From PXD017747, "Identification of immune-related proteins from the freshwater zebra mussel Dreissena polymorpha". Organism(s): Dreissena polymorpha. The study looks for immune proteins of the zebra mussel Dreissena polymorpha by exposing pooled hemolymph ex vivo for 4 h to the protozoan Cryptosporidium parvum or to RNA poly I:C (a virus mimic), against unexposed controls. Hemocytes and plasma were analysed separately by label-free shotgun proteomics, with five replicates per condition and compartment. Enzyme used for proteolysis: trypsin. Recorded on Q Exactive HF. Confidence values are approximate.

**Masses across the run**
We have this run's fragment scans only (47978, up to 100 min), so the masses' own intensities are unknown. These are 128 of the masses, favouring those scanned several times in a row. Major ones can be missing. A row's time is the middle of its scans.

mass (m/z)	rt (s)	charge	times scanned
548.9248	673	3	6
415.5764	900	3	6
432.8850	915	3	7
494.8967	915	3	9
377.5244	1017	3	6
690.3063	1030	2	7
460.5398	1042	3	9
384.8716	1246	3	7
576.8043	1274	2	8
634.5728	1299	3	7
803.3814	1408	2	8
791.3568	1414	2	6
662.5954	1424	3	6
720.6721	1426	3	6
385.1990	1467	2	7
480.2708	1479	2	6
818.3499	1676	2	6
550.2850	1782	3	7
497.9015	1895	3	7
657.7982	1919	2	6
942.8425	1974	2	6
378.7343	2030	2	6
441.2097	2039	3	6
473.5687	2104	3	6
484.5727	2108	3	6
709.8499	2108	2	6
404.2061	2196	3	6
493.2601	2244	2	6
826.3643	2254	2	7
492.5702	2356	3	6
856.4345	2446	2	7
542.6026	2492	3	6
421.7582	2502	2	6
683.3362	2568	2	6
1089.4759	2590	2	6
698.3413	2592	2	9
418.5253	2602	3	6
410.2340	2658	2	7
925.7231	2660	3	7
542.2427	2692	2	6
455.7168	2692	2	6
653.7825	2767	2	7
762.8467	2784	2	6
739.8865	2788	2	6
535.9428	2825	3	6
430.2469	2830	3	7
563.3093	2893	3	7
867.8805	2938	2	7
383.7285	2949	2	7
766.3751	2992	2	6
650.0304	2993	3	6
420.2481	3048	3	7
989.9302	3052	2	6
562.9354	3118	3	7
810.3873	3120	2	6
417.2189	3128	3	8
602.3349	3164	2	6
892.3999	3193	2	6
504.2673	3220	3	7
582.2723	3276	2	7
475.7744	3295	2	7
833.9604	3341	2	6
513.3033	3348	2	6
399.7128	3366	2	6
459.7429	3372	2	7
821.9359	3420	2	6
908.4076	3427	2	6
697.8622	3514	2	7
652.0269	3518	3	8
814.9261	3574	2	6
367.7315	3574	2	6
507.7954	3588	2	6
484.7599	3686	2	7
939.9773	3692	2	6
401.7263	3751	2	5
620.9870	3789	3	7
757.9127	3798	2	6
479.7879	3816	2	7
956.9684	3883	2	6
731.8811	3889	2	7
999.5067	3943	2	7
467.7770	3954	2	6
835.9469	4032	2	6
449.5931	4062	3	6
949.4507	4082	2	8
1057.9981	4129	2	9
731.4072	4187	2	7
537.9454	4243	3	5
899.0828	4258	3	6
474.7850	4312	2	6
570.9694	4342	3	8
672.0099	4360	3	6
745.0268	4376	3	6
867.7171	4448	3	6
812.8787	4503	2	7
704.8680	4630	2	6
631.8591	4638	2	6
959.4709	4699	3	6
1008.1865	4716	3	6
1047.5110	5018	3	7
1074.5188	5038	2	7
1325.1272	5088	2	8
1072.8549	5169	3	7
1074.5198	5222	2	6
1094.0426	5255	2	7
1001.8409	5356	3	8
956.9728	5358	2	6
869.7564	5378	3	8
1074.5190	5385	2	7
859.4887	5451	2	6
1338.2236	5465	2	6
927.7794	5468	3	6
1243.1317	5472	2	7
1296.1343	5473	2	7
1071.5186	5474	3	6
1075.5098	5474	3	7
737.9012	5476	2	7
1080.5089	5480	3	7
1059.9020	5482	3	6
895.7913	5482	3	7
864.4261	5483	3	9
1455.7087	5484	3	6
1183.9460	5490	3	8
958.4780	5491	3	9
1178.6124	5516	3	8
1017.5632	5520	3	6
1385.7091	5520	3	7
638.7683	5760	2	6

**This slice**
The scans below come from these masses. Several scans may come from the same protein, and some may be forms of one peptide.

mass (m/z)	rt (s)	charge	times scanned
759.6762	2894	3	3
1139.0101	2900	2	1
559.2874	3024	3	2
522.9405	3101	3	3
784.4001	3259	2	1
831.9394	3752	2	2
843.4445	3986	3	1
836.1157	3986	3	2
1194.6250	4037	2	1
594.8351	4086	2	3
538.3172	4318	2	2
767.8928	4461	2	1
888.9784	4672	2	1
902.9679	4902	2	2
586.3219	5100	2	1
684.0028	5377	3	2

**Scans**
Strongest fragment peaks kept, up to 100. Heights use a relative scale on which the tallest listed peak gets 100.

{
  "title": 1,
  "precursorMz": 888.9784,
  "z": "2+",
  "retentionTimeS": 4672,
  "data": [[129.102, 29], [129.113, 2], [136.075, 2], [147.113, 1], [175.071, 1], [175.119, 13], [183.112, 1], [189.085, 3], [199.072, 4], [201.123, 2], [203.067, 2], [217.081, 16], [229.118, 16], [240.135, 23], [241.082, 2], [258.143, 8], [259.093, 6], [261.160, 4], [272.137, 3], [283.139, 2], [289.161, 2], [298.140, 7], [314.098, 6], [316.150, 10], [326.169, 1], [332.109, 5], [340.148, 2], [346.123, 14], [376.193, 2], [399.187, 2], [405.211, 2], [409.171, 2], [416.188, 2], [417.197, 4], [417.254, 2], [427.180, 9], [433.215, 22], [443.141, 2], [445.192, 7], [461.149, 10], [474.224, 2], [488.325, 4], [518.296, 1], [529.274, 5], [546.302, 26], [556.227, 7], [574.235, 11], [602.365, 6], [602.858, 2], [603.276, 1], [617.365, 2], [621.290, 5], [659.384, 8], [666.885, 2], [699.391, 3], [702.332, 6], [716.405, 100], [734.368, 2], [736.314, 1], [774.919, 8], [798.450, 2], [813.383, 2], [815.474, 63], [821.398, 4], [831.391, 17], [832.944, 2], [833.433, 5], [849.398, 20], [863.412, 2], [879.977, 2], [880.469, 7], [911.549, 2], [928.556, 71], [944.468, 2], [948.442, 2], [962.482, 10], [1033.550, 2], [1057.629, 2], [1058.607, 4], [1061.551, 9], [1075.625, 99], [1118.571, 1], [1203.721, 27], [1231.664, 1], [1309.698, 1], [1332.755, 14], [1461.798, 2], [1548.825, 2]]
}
First choice: LDSQ(deam)EKFLVGILGSNR [99%]
Interpreted peaks: y7 716.405, y10 1075.625, y9 928.556, y8 815.474, y11 1203.721, y5 546.302, internal EK-18 240.135, y4 433.215, b7 849.398, b7-18 831.391, b2 229.118, internal SQ(deam) 217.081, internal SQ(deam)E 346.123, y12 1332.755, y1 175.119, b5 574.235, b3 316.150, internal DSQ(deam)E 461.149, b8 962.482, b9 1061.551, b4-18 427.180, internal EK 258.143, y14^2+ 774.919, y6 659.384, b5-18 556.227, b3-18 298.140, b4 445.192, p-17^2+ 880.469, internal Q(deam)E 259.093, b6 702.332, internal DSQ(deam)-18 314.098, y11^2+ 602.365, internal DSQ(deam) 332.109, y5-17 529.274, internal SQ(deam)-18 199.072, y10-17 1058.607, a4 417.197, a7 821.398, internal FL 261.160, internal KFLV 488.325, y2-17 272.137, internal SQ(deam)-28 189.085, a2 201.123, y4-17 416.188, y12^2+ 666.885, y13 1461.798, internal Q(deam)E-18 241.082, internal DS 203.067, y2 289.161, p-18^2+ 879.977, y14 1548.825, b8-18 944.468, R immonium 129.113, y3 376.193, a9 1033.550, internal EKF 405.211, y8-17 798.450, b10 1118.571, b11 1231.664, internal EKFL 518.296, internal DS-28 175.071

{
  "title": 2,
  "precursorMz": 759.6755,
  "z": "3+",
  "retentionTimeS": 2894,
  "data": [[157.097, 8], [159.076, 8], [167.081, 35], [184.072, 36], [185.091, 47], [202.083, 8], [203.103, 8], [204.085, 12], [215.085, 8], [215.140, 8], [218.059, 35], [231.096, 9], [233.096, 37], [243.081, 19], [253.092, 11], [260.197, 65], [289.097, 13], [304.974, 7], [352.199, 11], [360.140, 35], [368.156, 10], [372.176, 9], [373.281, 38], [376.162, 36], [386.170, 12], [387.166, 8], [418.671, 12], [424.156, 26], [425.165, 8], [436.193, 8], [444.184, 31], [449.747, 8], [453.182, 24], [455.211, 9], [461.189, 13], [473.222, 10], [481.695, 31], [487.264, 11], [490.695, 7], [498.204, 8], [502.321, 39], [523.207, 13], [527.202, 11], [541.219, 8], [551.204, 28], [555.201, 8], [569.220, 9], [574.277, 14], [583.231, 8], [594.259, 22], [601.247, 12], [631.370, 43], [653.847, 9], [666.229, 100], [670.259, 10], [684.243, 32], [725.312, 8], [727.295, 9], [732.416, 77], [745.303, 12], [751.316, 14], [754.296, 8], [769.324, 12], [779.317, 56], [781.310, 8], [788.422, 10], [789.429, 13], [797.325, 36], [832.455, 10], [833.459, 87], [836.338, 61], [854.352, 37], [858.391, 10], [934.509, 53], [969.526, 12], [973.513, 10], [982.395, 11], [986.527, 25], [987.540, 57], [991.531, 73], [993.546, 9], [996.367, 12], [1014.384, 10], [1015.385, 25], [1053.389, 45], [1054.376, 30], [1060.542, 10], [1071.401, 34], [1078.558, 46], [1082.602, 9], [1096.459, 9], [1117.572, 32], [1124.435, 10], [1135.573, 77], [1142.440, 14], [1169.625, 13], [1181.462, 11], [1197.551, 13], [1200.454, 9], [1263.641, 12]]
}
First choice: EMGNHDLGC(cam)GAGSGTTTEEILK [99%]
Interpreted peaks: b6-18 666.229, y7 833.459, y6 732.416, y11 1135.573, y9 991.531, y2 260.197, b8-18 836.338, b7-18 779.317, y8 934.509, internal TT-18 185.091, y10 1078.558, b10-18 1053.389, y5 631.370, y4 502.321, y3 373.281, a2 233.096, b8 854.352, internal GSG-18 184.072, b7 797.325, internal TEE 360.140, internal GC(cam) 218.059, b10 1071.401, y11-18 1117.572, b6 684.243, b10-17 1054.376, b5-18 551.204, internal GNHD 424.156, b2-18 243.081, b11 1142.440, internal TTEE 461.189, internal C(cam)GA 289.097, y13 1263.641, b8-18^2+ 418.671, b9-18 996.367, y9-18^2+ 487.264, internal HD 253.092, b12-18 1181.462, b10-18^2+ 527.202, y10-18 1060.542, internal TEEI 473.222, y9-18 973.513, b9 1014.384, b11-18 1124.435, b5 569.220, internal EEI 372.176, internal TE 231.096, a5 541.219, internal TT 203.103, internal GT 159.076, internal GSG 202.083

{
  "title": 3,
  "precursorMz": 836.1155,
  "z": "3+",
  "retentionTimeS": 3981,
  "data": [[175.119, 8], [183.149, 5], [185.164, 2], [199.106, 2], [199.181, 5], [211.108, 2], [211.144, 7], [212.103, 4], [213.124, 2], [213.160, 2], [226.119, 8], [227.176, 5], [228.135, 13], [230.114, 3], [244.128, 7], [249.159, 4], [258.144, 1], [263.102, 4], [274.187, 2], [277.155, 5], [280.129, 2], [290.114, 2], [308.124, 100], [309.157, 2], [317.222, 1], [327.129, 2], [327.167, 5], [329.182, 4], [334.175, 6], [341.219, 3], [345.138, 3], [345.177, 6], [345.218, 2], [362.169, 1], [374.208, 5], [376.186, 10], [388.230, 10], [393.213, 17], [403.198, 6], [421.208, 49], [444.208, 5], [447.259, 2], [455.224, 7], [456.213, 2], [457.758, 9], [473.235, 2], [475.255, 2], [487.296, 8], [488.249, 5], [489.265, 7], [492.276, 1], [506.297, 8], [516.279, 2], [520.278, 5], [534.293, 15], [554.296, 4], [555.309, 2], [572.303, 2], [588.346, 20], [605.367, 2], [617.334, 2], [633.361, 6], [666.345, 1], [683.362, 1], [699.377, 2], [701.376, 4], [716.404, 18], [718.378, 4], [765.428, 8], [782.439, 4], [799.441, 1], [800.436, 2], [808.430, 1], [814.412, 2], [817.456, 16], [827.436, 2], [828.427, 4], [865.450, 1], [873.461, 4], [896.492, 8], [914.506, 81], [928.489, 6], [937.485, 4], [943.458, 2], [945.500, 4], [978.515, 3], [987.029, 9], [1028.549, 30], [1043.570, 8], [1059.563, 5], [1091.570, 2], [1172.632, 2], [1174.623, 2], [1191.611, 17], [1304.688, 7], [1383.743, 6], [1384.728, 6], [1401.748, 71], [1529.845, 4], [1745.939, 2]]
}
First choice: SGYLIVQTDKPLYNPTQTVNVR [99%]
Interpreted peaks: b3 308.124, y8 914.506, y12 1401.748, b4 421.208, y9 1028.549, y5 588.346, y6 716.404, y10 1191.611, a4 393.213, y7 817.456, b5 534.293, internal VQ 228.135, y3 388.230, y17^2+ 987.029, y8^2+ 457.758, y18^2+ 1043.570, y1 175.119, y8-18 896.492, a5 506.297, y4 487.296, y13^2+ 765.428, internal DK 244.128, y11 1304.688, internal PL 211.144, y12-17 1384.728, y16-18^2+ 928.489, internal TDK 345.177, b6 633.361, y12-18 1383.743, b4-18 403.198, internal GYL 334.175, internal PL-28 183.149, internal YL 277.155, internal PTQ 327.167, internal PLY 374.208, internal LI-28 199.181, internal LI 227.176, internal PLYN 488.249, internal VQTD 444.208, y15^2+ 873.461, y16^2+ 937.485, internal VQT 329.182, y13 1529.845, y12^2+ 701.376, internal YL-28 249.159, internal NP 212.103, internal QT 230.114, internal IVQ 341.219, y17-17^2+ 978.515, internal QTD 345.138, internal QTD-18 327.129, internal IV 213.160, b3-18 290.114, internal PTQ-18 309.157, internal IV-28 185.164, internal QTDK 473.235, y6-17 699.377, internal PT 199.106, b5-18 516.279, y20-18^2+ 1172.632, internal GYLI 447.259, a3 280.129, a6 605.367, y2 274.187, y7-18 799.441

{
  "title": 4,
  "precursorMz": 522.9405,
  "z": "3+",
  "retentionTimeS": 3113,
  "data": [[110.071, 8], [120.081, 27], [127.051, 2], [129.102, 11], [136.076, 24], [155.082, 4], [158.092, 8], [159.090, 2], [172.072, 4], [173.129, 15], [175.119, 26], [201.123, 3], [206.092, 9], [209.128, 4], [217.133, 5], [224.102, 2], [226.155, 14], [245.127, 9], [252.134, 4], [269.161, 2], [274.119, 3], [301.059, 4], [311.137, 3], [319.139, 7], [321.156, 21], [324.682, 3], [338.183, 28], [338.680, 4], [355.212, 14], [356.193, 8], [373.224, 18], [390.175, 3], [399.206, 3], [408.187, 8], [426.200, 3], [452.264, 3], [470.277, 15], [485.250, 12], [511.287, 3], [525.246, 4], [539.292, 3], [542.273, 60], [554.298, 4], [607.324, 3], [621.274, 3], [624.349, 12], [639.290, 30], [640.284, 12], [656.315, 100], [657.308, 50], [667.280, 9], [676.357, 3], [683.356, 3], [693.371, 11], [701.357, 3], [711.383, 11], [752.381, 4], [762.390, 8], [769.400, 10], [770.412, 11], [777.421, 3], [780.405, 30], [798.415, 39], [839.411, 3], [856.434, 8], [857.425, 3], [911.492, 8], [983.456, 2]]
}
First choice: KPFPPGSSINGFYR [99%]
Interpreted peaks: y5 656.315, y4 542.273, b8 798.415, b8-18 780.405, y5-17 639.290, y2 338.183, F immonium 120.081, y1 175.119, Y immonium 136.076, y2-17 321.156, b3 373.224, internal SI-28 173.129, b4 470.277, b3-18 355.212, b2 226.155, b6 624.349, y3 485.250, b7-18 693.371, b7 711.383, y6 769.400, internal PF 245.127, y7 856.434, b7^2+ 356.193, y1-17 158.092, b9 911.492, internal NGF 319.139, internal PF-28 217.133, b2-17 209.128, internal NG 172.072, y4-17 525.246, internal PG 155.082, internal PPG 252.134, internal FY 311.137, internal PPGSS 426.200, b4-18 452.264, b6-17 607.324, y7-17 839.411, internal SI 201.123, y9-17 983.456

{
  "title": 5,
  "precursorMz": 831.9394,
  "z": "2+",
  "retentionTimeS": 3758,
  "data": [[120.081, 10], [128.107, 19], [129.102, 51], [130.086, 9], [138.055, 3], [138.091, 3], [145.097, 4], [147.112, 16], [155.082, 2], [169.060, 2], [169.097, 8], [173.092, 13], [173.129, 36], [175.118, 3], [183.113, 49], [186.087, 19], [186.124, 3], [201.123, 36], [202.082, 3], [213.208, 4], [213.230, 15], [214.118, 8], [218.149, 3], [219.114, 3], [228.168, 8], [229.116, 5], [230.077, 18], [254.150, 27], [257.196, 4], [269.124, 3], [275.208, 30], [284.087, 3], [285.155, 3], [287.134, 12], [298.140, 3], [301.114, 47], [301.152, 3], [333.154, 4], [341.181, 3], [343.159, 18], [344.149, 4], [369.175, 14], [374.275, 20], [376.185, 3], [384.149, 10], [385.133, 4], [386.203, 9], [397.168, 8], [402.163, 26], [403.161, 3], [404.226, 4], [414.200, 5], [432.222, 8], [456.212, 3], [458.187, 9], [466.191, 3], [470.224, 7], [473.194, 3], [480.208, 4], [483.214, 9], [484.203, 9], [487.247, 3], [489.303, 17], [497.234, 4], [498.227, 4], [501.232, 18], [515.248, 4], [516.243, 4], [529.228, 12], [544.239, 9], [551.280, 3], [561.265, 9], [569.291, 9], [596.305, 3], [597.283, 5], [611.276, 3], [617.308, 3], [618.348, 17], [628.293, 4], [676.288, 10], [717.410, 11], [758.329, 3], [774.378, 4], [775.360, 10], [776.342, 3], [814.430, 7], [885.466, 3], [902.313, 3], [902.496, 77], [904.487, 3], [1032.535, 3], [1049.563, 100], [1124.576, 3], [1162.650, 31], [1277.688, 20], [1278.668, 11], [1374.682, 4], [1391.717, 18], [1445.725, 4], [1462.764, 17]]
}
First choice: VTANDLFANVEDVKK [99%]
Interpreted peaks: y9 1049.563, y8 902.496, y1-18 129.102, b2-18 183.113, internal AND 301.114, a2 173.129, b2 201.123, y10 1162.650, y2 275.208, b3-18 254.150, internal TAND 402.163, y11 1277.688, y3 374.275, internal AN 186.087, internal ND 230.077, b5 501.232, y12 1391.717, internal NDL 343.159, y13 1462.764, y4 489.303, y5 618.348, y1 147.112, b4-17 369.175, internal TA 173.092, internal TAN 287.134, y6 717.410, F immonium 120.081, b4 386.203, internal NVED 458.187, b5-17 484.203, b5-18 483.214, y1-17 130.086, internal NV 214.118, internal FANV 432.222, y7-17 814.430, b6-17 597.283, internal DL 229.116, internal ANDL 414.200, internal TA-28 145.097, y2-18 257.196, internal FAN 333.154, y12-17 1374.682, y13-17 1445.725, b6-18 596.305, internal NV-28 186.124, internal FA 219.114, y8-17 885.466, y9-17 1032.535, internal DLF 376.185, internal ANV 285.155, internal ND-28 202.082, internal TAN-18 269.124, internal TA-18 155.082

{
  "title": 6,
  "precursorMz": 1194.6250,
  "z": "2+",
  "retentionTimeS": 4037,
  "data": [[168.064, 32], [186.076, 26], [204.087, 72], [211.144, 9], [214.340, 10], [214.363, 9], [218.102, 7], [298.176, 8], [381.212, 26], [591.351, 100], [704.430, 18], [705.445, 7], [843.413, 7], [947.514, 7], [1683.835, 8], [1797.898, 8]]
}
First choice: LVC(cam)QDNLNNKQIQDIPLSFK as its M+1 isotope [90%]
Interpreted peaks: y5 591.351, y3 381.212, y6 704.430, internal IP 211.144, internal PLS 298.176, b14 1683.835, b7 843.413, y8 947.514

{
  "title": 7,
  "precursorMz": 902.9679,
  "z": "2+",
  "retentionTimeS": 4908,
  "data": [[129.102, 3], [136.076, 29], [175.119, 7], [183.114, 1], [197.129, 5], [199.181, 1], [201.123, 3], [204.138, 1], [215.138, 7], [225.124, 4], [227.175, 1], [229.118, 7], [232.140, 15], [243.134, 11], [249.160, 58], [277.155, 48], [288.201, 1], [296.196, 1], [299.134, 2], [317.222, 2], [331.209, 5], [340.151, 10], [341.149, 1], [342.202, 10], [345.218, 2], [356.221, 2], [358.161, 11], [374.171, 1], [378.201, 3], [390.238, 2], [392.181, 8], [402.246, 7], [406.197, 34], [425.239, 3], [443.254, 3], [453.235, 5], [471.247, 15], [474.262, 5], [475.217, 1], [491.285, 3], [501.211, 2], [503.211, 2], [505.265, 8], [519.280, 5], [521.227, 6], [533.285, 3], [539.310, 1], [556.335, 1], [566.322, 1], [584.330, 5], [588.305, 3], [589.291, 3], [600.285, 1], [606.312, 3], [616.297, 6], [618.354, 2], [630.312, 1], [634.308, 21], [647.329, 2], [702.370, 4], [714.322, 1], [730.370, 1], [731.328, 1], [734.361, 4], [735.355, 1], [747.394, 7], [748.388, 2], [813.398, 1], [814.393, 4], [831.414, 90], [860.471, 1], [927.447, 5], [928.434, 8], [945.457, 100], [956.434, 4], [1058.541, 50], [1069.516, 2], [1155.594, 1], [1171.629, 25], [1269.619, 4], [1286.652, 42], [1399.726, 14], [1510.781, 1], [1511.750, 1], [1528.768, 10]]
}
First choice: YLEIDLINPSNMAVGR [99%]
Interpreted peaks: y9 945.457, y8 831.414, a2 249.160, y10 1058.541, b2 277.155, y12 1286.652, b3 406.197, Y immonium 136.076, y11 1171.629, b5 634.308, y2 232.140, internal LEID 471.247, y13 1399.726, internal LE 243.134, internal EID 358.161, y14 1528.768, internal EID-18 340.151, internal IDL 342.202, y9-17 928.434, y4 402.246, internal ID 229.118, b6 747.394, internal LE-28 215.138, y1 175.119, b5-18 616.297, y3 331.209, b4 519.280, y9-18 927.447, y8-17 814.393, y7 734.361, internal LE-18 225.124, y12-17 1269.619, a5 606.312, a4 491.285, a3 378.201, y5 533.285, internal ID-28 201.123, internal NPS 299.134, y6 647.329, internal LEI 356.221, internal PSNMA 501.211, b7 860.471, y14-17 1511.750, internal PSNMAV 600.285, y14-18 1510.781, y8-18 813.398, internal LI-28 199.181, internal LI 227.175

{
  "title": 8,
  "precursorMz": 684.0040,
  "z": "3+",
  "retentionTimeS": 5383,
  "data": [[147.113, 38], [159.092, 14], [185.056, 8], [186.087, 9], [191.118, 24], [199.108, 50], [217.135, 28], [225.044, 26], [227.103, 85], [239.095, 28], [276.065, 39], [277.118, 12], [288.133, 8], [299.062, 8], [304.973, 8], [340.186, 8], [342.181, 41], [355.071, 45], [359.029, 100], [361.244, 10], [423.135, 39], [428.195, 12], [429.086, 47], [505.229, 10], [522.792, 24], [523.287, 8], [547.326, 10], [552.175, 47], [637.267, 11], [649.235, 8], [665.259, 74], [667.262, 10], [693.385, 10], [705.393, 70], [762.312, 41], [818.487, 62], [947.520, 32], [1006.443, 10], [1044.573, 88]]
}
First choice: C(cam)DFELPPFPEIGTWTIK [99%]
Interpreted peaks: y9 1044.573, internal PE 227.103, b5 665.259, y6 705.393, y7 818.487, internal PE-28 199.108, b4 552.175, internal PPF 342.181, b6 762.312, b3 423.135, b2 276.065, y1 147.113, y8 947.520, y9^2+ 522.792, W immonium 159.092, internal FE 277.118, a5 637.267, y12^2+ 693.385, y3 361.244, internal DFEL 505.229, y4 547.326, b8 1006.443, internal TW 288.133, internal ELP 340.186

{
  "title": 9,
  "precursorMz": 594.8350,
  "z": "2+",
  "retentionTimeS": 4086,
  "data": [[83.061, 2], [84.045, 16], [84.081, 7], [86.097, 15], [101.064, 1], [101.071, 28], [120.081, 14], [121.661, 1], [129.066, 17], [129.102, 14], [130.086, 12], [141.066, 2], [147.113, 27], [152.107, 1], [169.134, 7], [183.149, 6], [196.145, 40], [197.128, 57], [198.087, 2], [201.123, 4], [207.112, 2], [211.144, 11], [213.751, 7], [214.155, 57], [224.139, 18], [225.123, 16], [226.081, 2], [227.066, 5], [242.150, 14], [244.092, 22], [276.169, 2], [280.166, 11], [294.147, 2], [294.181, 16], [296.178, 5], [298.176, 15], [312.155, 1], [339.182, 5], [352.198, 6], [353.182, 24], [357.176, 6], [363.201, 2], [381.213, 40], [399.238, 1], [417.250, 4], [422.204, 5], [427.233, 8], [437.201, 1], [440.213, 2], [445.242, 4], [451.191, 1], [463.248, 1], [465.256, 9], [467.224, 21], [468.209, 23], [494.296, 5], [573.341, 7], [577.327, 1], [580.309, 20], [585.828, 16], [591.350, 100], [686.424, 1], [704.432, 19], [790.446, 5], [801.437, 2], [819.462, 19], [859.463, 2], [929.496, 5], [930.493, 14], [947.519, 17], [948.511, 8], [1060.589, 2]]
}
First choice: QIQDIPLSFK [99%]
Interpreted peaks: y5 591.350, a2 214.155, y3 381.213, a1 101.071, y1 147.113, b3-17 353.182, b4-17 468.209, internal QD 244.092, b4-18 467.224, b5-18 580.309, y7 819.462, y6 704.432, b2-18 224.139, y8 947.519, p-18^2+ 585.828, y2 294.181, Q-17 immonium 84.045, b2-17 225.123, L/I immonium 86.097, internal PLS 298.176, y8-17 930.493, y1-18 129.102, F immonium 120.081, b2 242.150, y1-17 130.086, internal IP 211.144, internal PLS-18 280.166, y8-18^2+ 465.256, y5-18 573.341, K-17 immonium 84.081, internal IQD 357.176, internal IP-28 183.149, b3-18 352.198, y5^2+ 296.178, y4 494.296, b7-18 790.446, internal PLSF 445.242, internal LS 201.123, y3-18 363.201, y2-18 276.169, y6-18 686.424

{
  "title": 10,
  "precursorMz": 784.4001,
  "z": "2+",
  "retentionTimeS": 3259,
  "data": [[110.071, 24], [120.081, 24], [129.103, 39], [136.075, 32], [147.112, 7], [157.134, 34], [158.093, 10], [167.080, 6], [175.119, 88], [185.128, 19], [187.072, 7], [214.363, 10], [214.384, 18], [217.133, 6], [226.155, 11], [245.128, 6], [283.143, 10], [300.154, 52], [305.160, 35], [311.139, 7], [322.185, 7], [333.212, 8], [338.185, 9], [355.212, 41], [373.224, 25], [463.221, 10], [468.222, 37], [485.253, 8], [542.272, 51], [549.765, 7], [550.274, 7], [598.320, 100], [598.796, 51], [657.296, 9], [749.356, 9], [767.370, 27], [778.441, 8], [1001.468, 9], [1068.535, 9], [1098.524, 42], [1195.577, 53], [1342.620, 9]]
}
Against scan 4, this peptide measures about 0.99 Da heavier. Recurring here: scan 4's b2, b3, y1, y2, y3 and y4. Shifted by that mass: scan 4's y5 to 657.296.
First choice: KPFPPGSSIN(deam)GFYR [99%]
Interpreted peaks: y1 175.119, y11 1195.577, y4 542.272, y10 1098.524, b3-18 355.212, y3-17 468.222, Y immonium 136.075, b3 373.224, F immonium 120.081, b2 226.155, internal FY-28 283.143, y1-17 158.093, y5 657.296, y2 338.185, y9 1001.468, y3 485.253, internal FY 311.139, y10^2+ 549.765, internal PF-28 217.133, internal PF 245.128

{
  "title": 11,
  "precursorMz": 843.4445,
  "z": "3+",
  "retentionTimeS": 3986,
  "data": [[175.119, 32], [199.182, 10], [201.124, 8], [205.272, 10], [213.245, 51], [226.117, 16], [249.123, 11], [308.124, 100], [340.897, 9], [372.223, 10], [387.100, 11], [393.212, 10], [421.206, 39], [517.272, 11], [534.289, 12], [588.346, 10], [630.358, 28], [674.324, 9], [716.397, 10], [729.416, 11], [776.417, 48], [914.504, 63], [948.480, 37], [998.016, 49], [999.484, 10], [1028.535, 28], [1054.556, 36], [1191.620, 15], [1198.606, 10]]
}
Relative to scan 3, the neutral mass is about 21.99 Da heavier. Shared peaks include scan 3's b4, b5, y1, y5, y6, y8, y9 and y10. Moved by the same mass, divided by the ion's charge: that scan's y16^2+ to 948.480, y17^2+ to 998.016, y18^2+ to 1054.556.
First choice: SGYLIVQTDKPLYNPTQTVNVR and a sodium ion in place of a proton (+21.982 Da), position not fixed by the fragments [90%]
Interpreted peaks: b3 308.124, y8 914.504, y17^2+ 998.016, b4 421.206, y16^2+ 948.480, y18^2+ 1054.556, y1 175.119, y9 1028.535, y10 1191.620, b5 534.289, y6 716.397, y5 588.346, b9 999.484, a4 393.212, internal TV 201.124

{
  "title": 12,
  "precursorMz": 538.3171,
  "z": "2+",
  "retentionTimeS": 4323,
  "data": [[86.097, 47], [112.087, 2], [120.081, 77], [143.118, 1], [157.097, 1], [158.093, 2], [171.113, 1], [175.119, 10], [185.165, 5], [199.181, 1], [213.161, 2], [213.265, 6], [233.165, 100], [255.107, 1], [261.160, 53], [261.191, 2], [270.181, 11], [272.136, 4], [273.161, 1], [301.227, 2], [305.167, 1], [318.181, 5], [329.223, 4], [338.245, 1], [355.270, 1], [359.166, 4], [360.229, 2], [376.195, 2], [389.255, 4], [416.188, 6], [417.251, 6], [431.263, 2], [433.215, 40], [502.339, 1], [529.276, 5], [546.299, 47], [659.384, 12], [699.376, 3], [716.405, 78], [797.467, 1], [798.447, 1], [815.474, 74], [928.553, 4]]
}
Against scan 1, the neutral mass is about 701.32 Da lighter. Shared peaks include scan 1's y1, y3, y4, y5, y6, y7, y8 and y9. Shifted by that mass: scan 1's b8 to 261.160 (b2 here), b9 to 360.229 (b3 here), b10 to 417.251 (b4 here).
First choice: FLVGILGSNR [99%]
Interpreted peaks: a2 233.165, y7 716.405, F immonium 120.081, y8 815.474, b2 261.160, L/I immonium 86.097, y5 546.299, y4 433.215, y6 659.384, internal LVG 270.181, y1 175.119, y4-17 416.188, b4 417.251, internal LV-28 185.165, y5-17 529.276, y2-17 272.136, y9 928.553, a4 389.255, y3-17 359.166, y7-17 699.376, R-17 immonium 112.087, b3 360.229, internal LV 213.161, y1-17 158.093, y3 376.195, internal GI 171.113, y8-17 798.447, y8-18 797.467, internal VG 157.097, internal GI-28 143.118

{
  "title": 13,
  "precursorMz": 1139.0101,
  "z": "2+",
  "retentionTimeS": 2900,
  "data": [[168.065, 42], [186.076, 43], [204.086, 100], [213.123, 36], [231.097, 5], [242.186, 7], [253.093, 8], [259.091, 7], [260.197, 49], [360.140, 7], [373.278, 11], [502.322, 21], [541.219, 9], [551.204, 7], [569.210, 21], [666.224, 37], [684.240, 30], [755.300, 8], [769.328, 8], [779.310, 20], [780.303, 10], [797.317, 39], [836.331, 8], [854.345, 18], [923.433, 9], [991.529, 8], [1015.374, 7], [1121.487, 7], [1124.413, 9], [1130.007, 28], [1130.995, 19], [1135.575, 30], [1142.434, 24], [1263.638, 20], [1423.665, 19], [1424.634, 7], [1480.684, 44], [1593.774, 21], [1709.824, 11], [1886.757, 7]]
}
The same neutral mass as scan 2, in a different charge state and at about the same time. Shared peaks include that scan's b8, b11, y2, y3, y4, y9, y11 and y13.
First choice: EMGNHDLGC(cam)GAGSGTTTEEILK [99%]
Interpreted peaks: y2 260.197, y15 1480.684, b7 797.317, b6-18 666.224, b6 684.240, y11 1135.575, p-18^2+ 1130.007, b11 1142.434, y4 502.322, y16 1593.774, b5 569.210, b7-18 779.310, y13 1263.638, y14 1423.665, b8 854.345, y3 373.278, b7-17 780.303, a5 541.219, y18^2+ 923.433, b11-18 1124.413, b8-18 836.331, y9 991.529, a7 769.328, internal HD 253.093, internal TEE 360.140, b5-18 551.204, y2-18 242.186, internal EE 259.091, internal TE 231.097

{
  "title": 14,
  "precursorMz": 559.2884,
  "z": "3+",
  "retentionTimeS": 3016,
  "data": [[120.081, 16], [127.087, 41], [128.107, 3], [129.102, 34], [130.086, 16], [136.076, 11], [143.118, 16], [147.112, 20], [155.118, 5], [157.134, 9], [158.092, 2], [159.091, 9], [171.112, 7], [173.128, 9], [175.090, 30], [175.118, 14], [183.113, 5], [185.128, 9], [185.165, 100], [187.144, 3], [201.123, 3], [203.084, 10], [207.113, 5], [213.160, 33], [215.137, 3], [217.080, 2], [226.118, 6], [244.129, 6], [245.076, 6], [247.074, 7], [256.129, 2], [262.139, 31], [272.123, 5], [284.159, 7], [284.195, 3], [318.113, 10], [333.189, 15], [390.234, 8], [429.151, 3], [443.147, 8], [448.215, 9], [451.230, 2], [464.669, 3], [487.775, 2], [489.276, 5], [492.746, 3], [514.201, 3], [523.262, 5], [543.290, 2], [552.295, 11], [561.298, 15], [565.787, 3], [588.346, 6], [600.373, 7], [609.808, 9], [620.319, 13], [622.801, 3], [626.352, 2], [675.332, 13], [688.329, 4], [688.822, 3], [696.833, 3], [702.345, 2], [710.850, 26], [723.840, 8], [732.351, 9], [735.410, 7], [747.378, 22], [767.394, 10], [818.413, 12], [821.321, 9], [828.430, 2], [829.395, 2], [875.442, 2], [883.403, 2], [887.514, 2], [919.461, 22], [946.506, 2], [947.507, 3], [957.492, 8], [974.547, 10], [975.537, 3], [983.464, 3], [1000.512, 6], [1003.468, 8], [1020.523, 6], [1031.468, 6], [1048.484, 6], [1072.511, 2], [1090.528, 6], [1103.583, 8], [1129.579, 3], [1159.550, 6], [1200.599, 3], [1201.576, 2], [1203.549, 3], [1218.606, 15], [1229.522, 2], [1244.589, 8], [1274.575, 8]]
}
First choice: VLAM(ox)DENMKPVK(carb)NK [25%]; or VLAMDENM(ox)KPVK(carb)NK [10%]
The fragments leave the site open.
Interpreted peaks (best match): a2 185.165, y1-18 129.102, b2 213.160, y1 147.112, y1-17 130.086, y12^2+ 732.351, y12-17^2+ 723.840, b11 1244.589, y2-17 244.129, b9-17 1031.468, b9 1048.484, y11-17^2+ 688.329, b11^2+ 622.801, y11^2+ 696.833, b3 284.195, y7 887.514

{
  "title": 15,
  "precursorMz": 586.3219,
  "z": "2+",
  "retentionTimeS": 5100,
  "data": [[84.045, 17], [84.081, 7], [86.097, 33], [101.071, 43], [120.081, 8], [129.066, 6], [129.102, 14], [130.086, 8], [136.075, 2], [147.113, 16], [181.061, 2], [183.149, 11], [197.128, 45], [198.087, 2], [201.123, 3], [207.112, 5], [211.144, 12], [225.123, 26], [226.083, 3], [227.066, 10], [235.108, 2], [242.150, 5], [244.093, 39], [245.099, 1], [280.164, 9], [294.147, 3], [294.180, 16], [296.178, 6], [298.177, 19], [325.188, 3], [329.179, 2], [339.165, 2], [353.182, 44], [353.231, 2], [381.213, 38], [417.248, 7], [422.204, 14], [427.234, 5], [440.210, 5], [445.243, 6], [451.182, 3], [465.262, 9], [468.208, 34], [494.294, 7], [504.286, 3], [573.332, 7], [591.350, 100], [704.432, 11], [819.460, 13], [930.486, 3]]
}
Relative to scan 9, the neutral mass is about 17.03 Da lighter. The peaks in common include that scan's y1, y2, y3, y4, y5, y5^2+, y6 and y7. Shifted by that mass: scan 9's b2 to 225.123.
First choice: (pyro)-QIQDIPLSFK [99%]
Interpreted peaks: y5 591.350, a2 197.128, b3 353.182, Q immonium 101.071, internal QD 244.093, y3 381.213, b4 468.208, L/I immonium 86.097, b2 225.123, internal PLS 298.177, a1 84.045, y1 147.113, y2 294.180, y1-18 129.102, y7 819.460, internal IP 211.144, internal IP-28 183.149, y6 704.432, internal PLS-18 280.164, y8-18^2+ 465.262, y1-17 130.086, F immonium 120.081, y4 494.294, K-17 immonium 84.081, y5^2+ 296.178, internal PLSF 445.243, b2-18 207.112, internal IQ 242.150, a4 440.210, a3 325.188, internal LS 201.123, y8-17 930.486, b4-17 451.182, internal SF 235.108

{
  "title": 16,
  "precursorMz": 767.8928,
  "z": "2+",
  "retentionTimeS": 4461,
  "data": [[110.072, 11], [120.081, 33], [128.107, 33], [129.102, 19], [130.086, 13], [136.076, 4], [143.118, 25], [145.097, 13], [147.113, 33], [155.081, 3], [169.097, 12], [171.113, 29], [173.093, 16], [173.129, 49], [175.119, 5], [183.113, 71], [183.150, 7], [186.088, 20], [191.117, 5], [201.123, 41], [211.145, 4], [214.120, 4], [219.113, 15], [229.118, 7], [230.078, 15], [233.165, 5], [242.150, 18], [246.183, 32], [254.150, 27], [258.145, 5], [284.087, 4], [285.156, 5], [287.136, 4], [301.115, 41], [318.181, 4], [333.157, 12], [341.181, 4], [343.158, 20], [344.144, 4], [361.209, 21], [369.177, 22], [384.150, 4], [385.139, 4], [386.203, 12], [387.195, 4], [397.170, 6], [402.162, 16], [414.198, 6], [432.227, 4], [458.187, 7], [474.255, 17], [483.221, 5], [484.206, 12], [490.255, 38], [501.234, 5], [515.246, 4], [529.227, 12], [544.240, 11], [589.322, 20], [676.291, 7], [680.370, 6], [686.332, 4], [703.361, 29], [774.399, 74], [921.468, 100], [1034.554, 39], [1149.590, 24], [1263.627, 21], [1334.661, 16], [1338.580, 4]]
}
Relative to scan 5, the neutral mass is about 128.09 Da lighter. The peaks in common include that scan's b2, b4, b5 and y1. Moved by the same mass: scan 5's y3 to 246.183 (y2 here), y4 to 361.209 (y3 here), y5 to 490.255 (y4 here), y6 to 589.322 (y5 here), y8 to 774.399 (y7 here).
First choice: VTANDLFANVEDVK [99%]
Interpreted peaks: y8 921.468, y7 774.399, b2-18 183.113, a2 173.129, b2 201.123, internal AND 301.115, y9 1034.554, y4 490.255, y1 147.113, F immonium 120.081, y2 246.183, y6 703.361, b3-18 254.150, y10 1149.590, b4-17 369.177, y11 1263.627, y3 361.209, y5 589.322, internal AN 186.088, y1-18 129.102, internal TA 173.093, y12 1334.661, internal TAND 402.162, internal FA 219.113, internal ND 230.078, internal TA-28 145.097, y1-17 130.086, internal FAN 333.157, b5-17 484.206, b4 386.203, internal NVED 458.187, internal DL 229.118, internal ANDL 414.198, b5-18 483.221, b5 501.234, internal FA-28 191.117, internal ANV 285.156, internal FANV 432.227, internal VED 344.144, internal TAN 287.136, y6-17 686.332, internal NV 214.120, internal TA-18 155.081

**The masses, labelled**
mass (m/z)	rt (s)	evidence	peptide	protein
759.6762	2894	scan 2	EMGNHDLGC(cam)GAGSGTTTEEILK	a variant or close relative of NTR domain-containing protein (A0A9D4E2J1)
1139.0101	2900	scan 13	EMGNHDLGC(cam)GAGSGTTTEEILK	a variant or close relative of NTR domain-containing protein (A0A9D4E2J1)
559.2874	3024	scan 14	VLAM(ox)DENMKPVK(carb)NK (only a guess)	NTR domain-containing protein (A0A9D4E2J1), if the peptide is right
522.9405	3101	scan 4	KPFPPGSSINGFYR	NTR domain-containing protein (A0A9D4E2J1)
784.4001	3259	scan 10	KPFPPGSSIN(deam)GFYR	NTR domain-containing protein (A0A9D4E2J1)
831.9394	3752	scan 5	VTANDLFANVEDVKK	NTR domain-containing protein (A0A9D4E2J1)
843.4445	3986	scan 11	SGYLIVQTDKPLYNPTQTVNVR with a sodium ion in place of a proton (+21.982 Da); the site is not settled	NTR domain-containing protein (A0A9D4E2J1)
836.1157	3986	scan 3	SGYLIVQTDKPLYNPTQTVNVR	NTR domain-containing protein (A0A9D4E2J1)
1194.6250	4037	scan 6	LVC(cam)QDNLNNKQIQDIPLSFK as its M+1 isotope	NTR domain-containing protein (A0A9D4E2J1)
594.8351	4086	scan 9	QIQDIPLSFK	NTR domain-containing protein (A0A9D4E2J1)
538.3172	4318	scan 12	FLVGILGSNR	NTR domain-containing protein (A0A9D4E2J1)
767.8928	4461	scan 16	VTANDLFANVEDVK	NTR domain-containing protein (A0A9D4E2J1)
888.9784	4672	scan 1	LDSQ(deam)EKFLVGILGSNR	NTR domain-containing protein (A0A9D4E2J1)
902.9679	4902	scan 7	YLEIDLINPSNMAVGR	NTR domain-containing protein (A0A9D4E2J1)
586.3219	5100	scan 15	(pyro)-QIQDIPLSFK	NTR domain-containing protein (A0A9D4E2J1)
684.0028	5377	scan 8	C(cam)DFELPPFPEIGTWTIK	NTR domain-containing protein (A0A9D4E2J1)

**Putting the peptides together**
- Scans 1, 2, 3, 4, 5, 6, 7, 8, 9, 10, 11, 12, 13, 15 and 16: 11 peptides of NTR domain-containing protein (DPMN_172131, A0A9D4E2J1) or of its close relatives. Scan 14 may belong here too.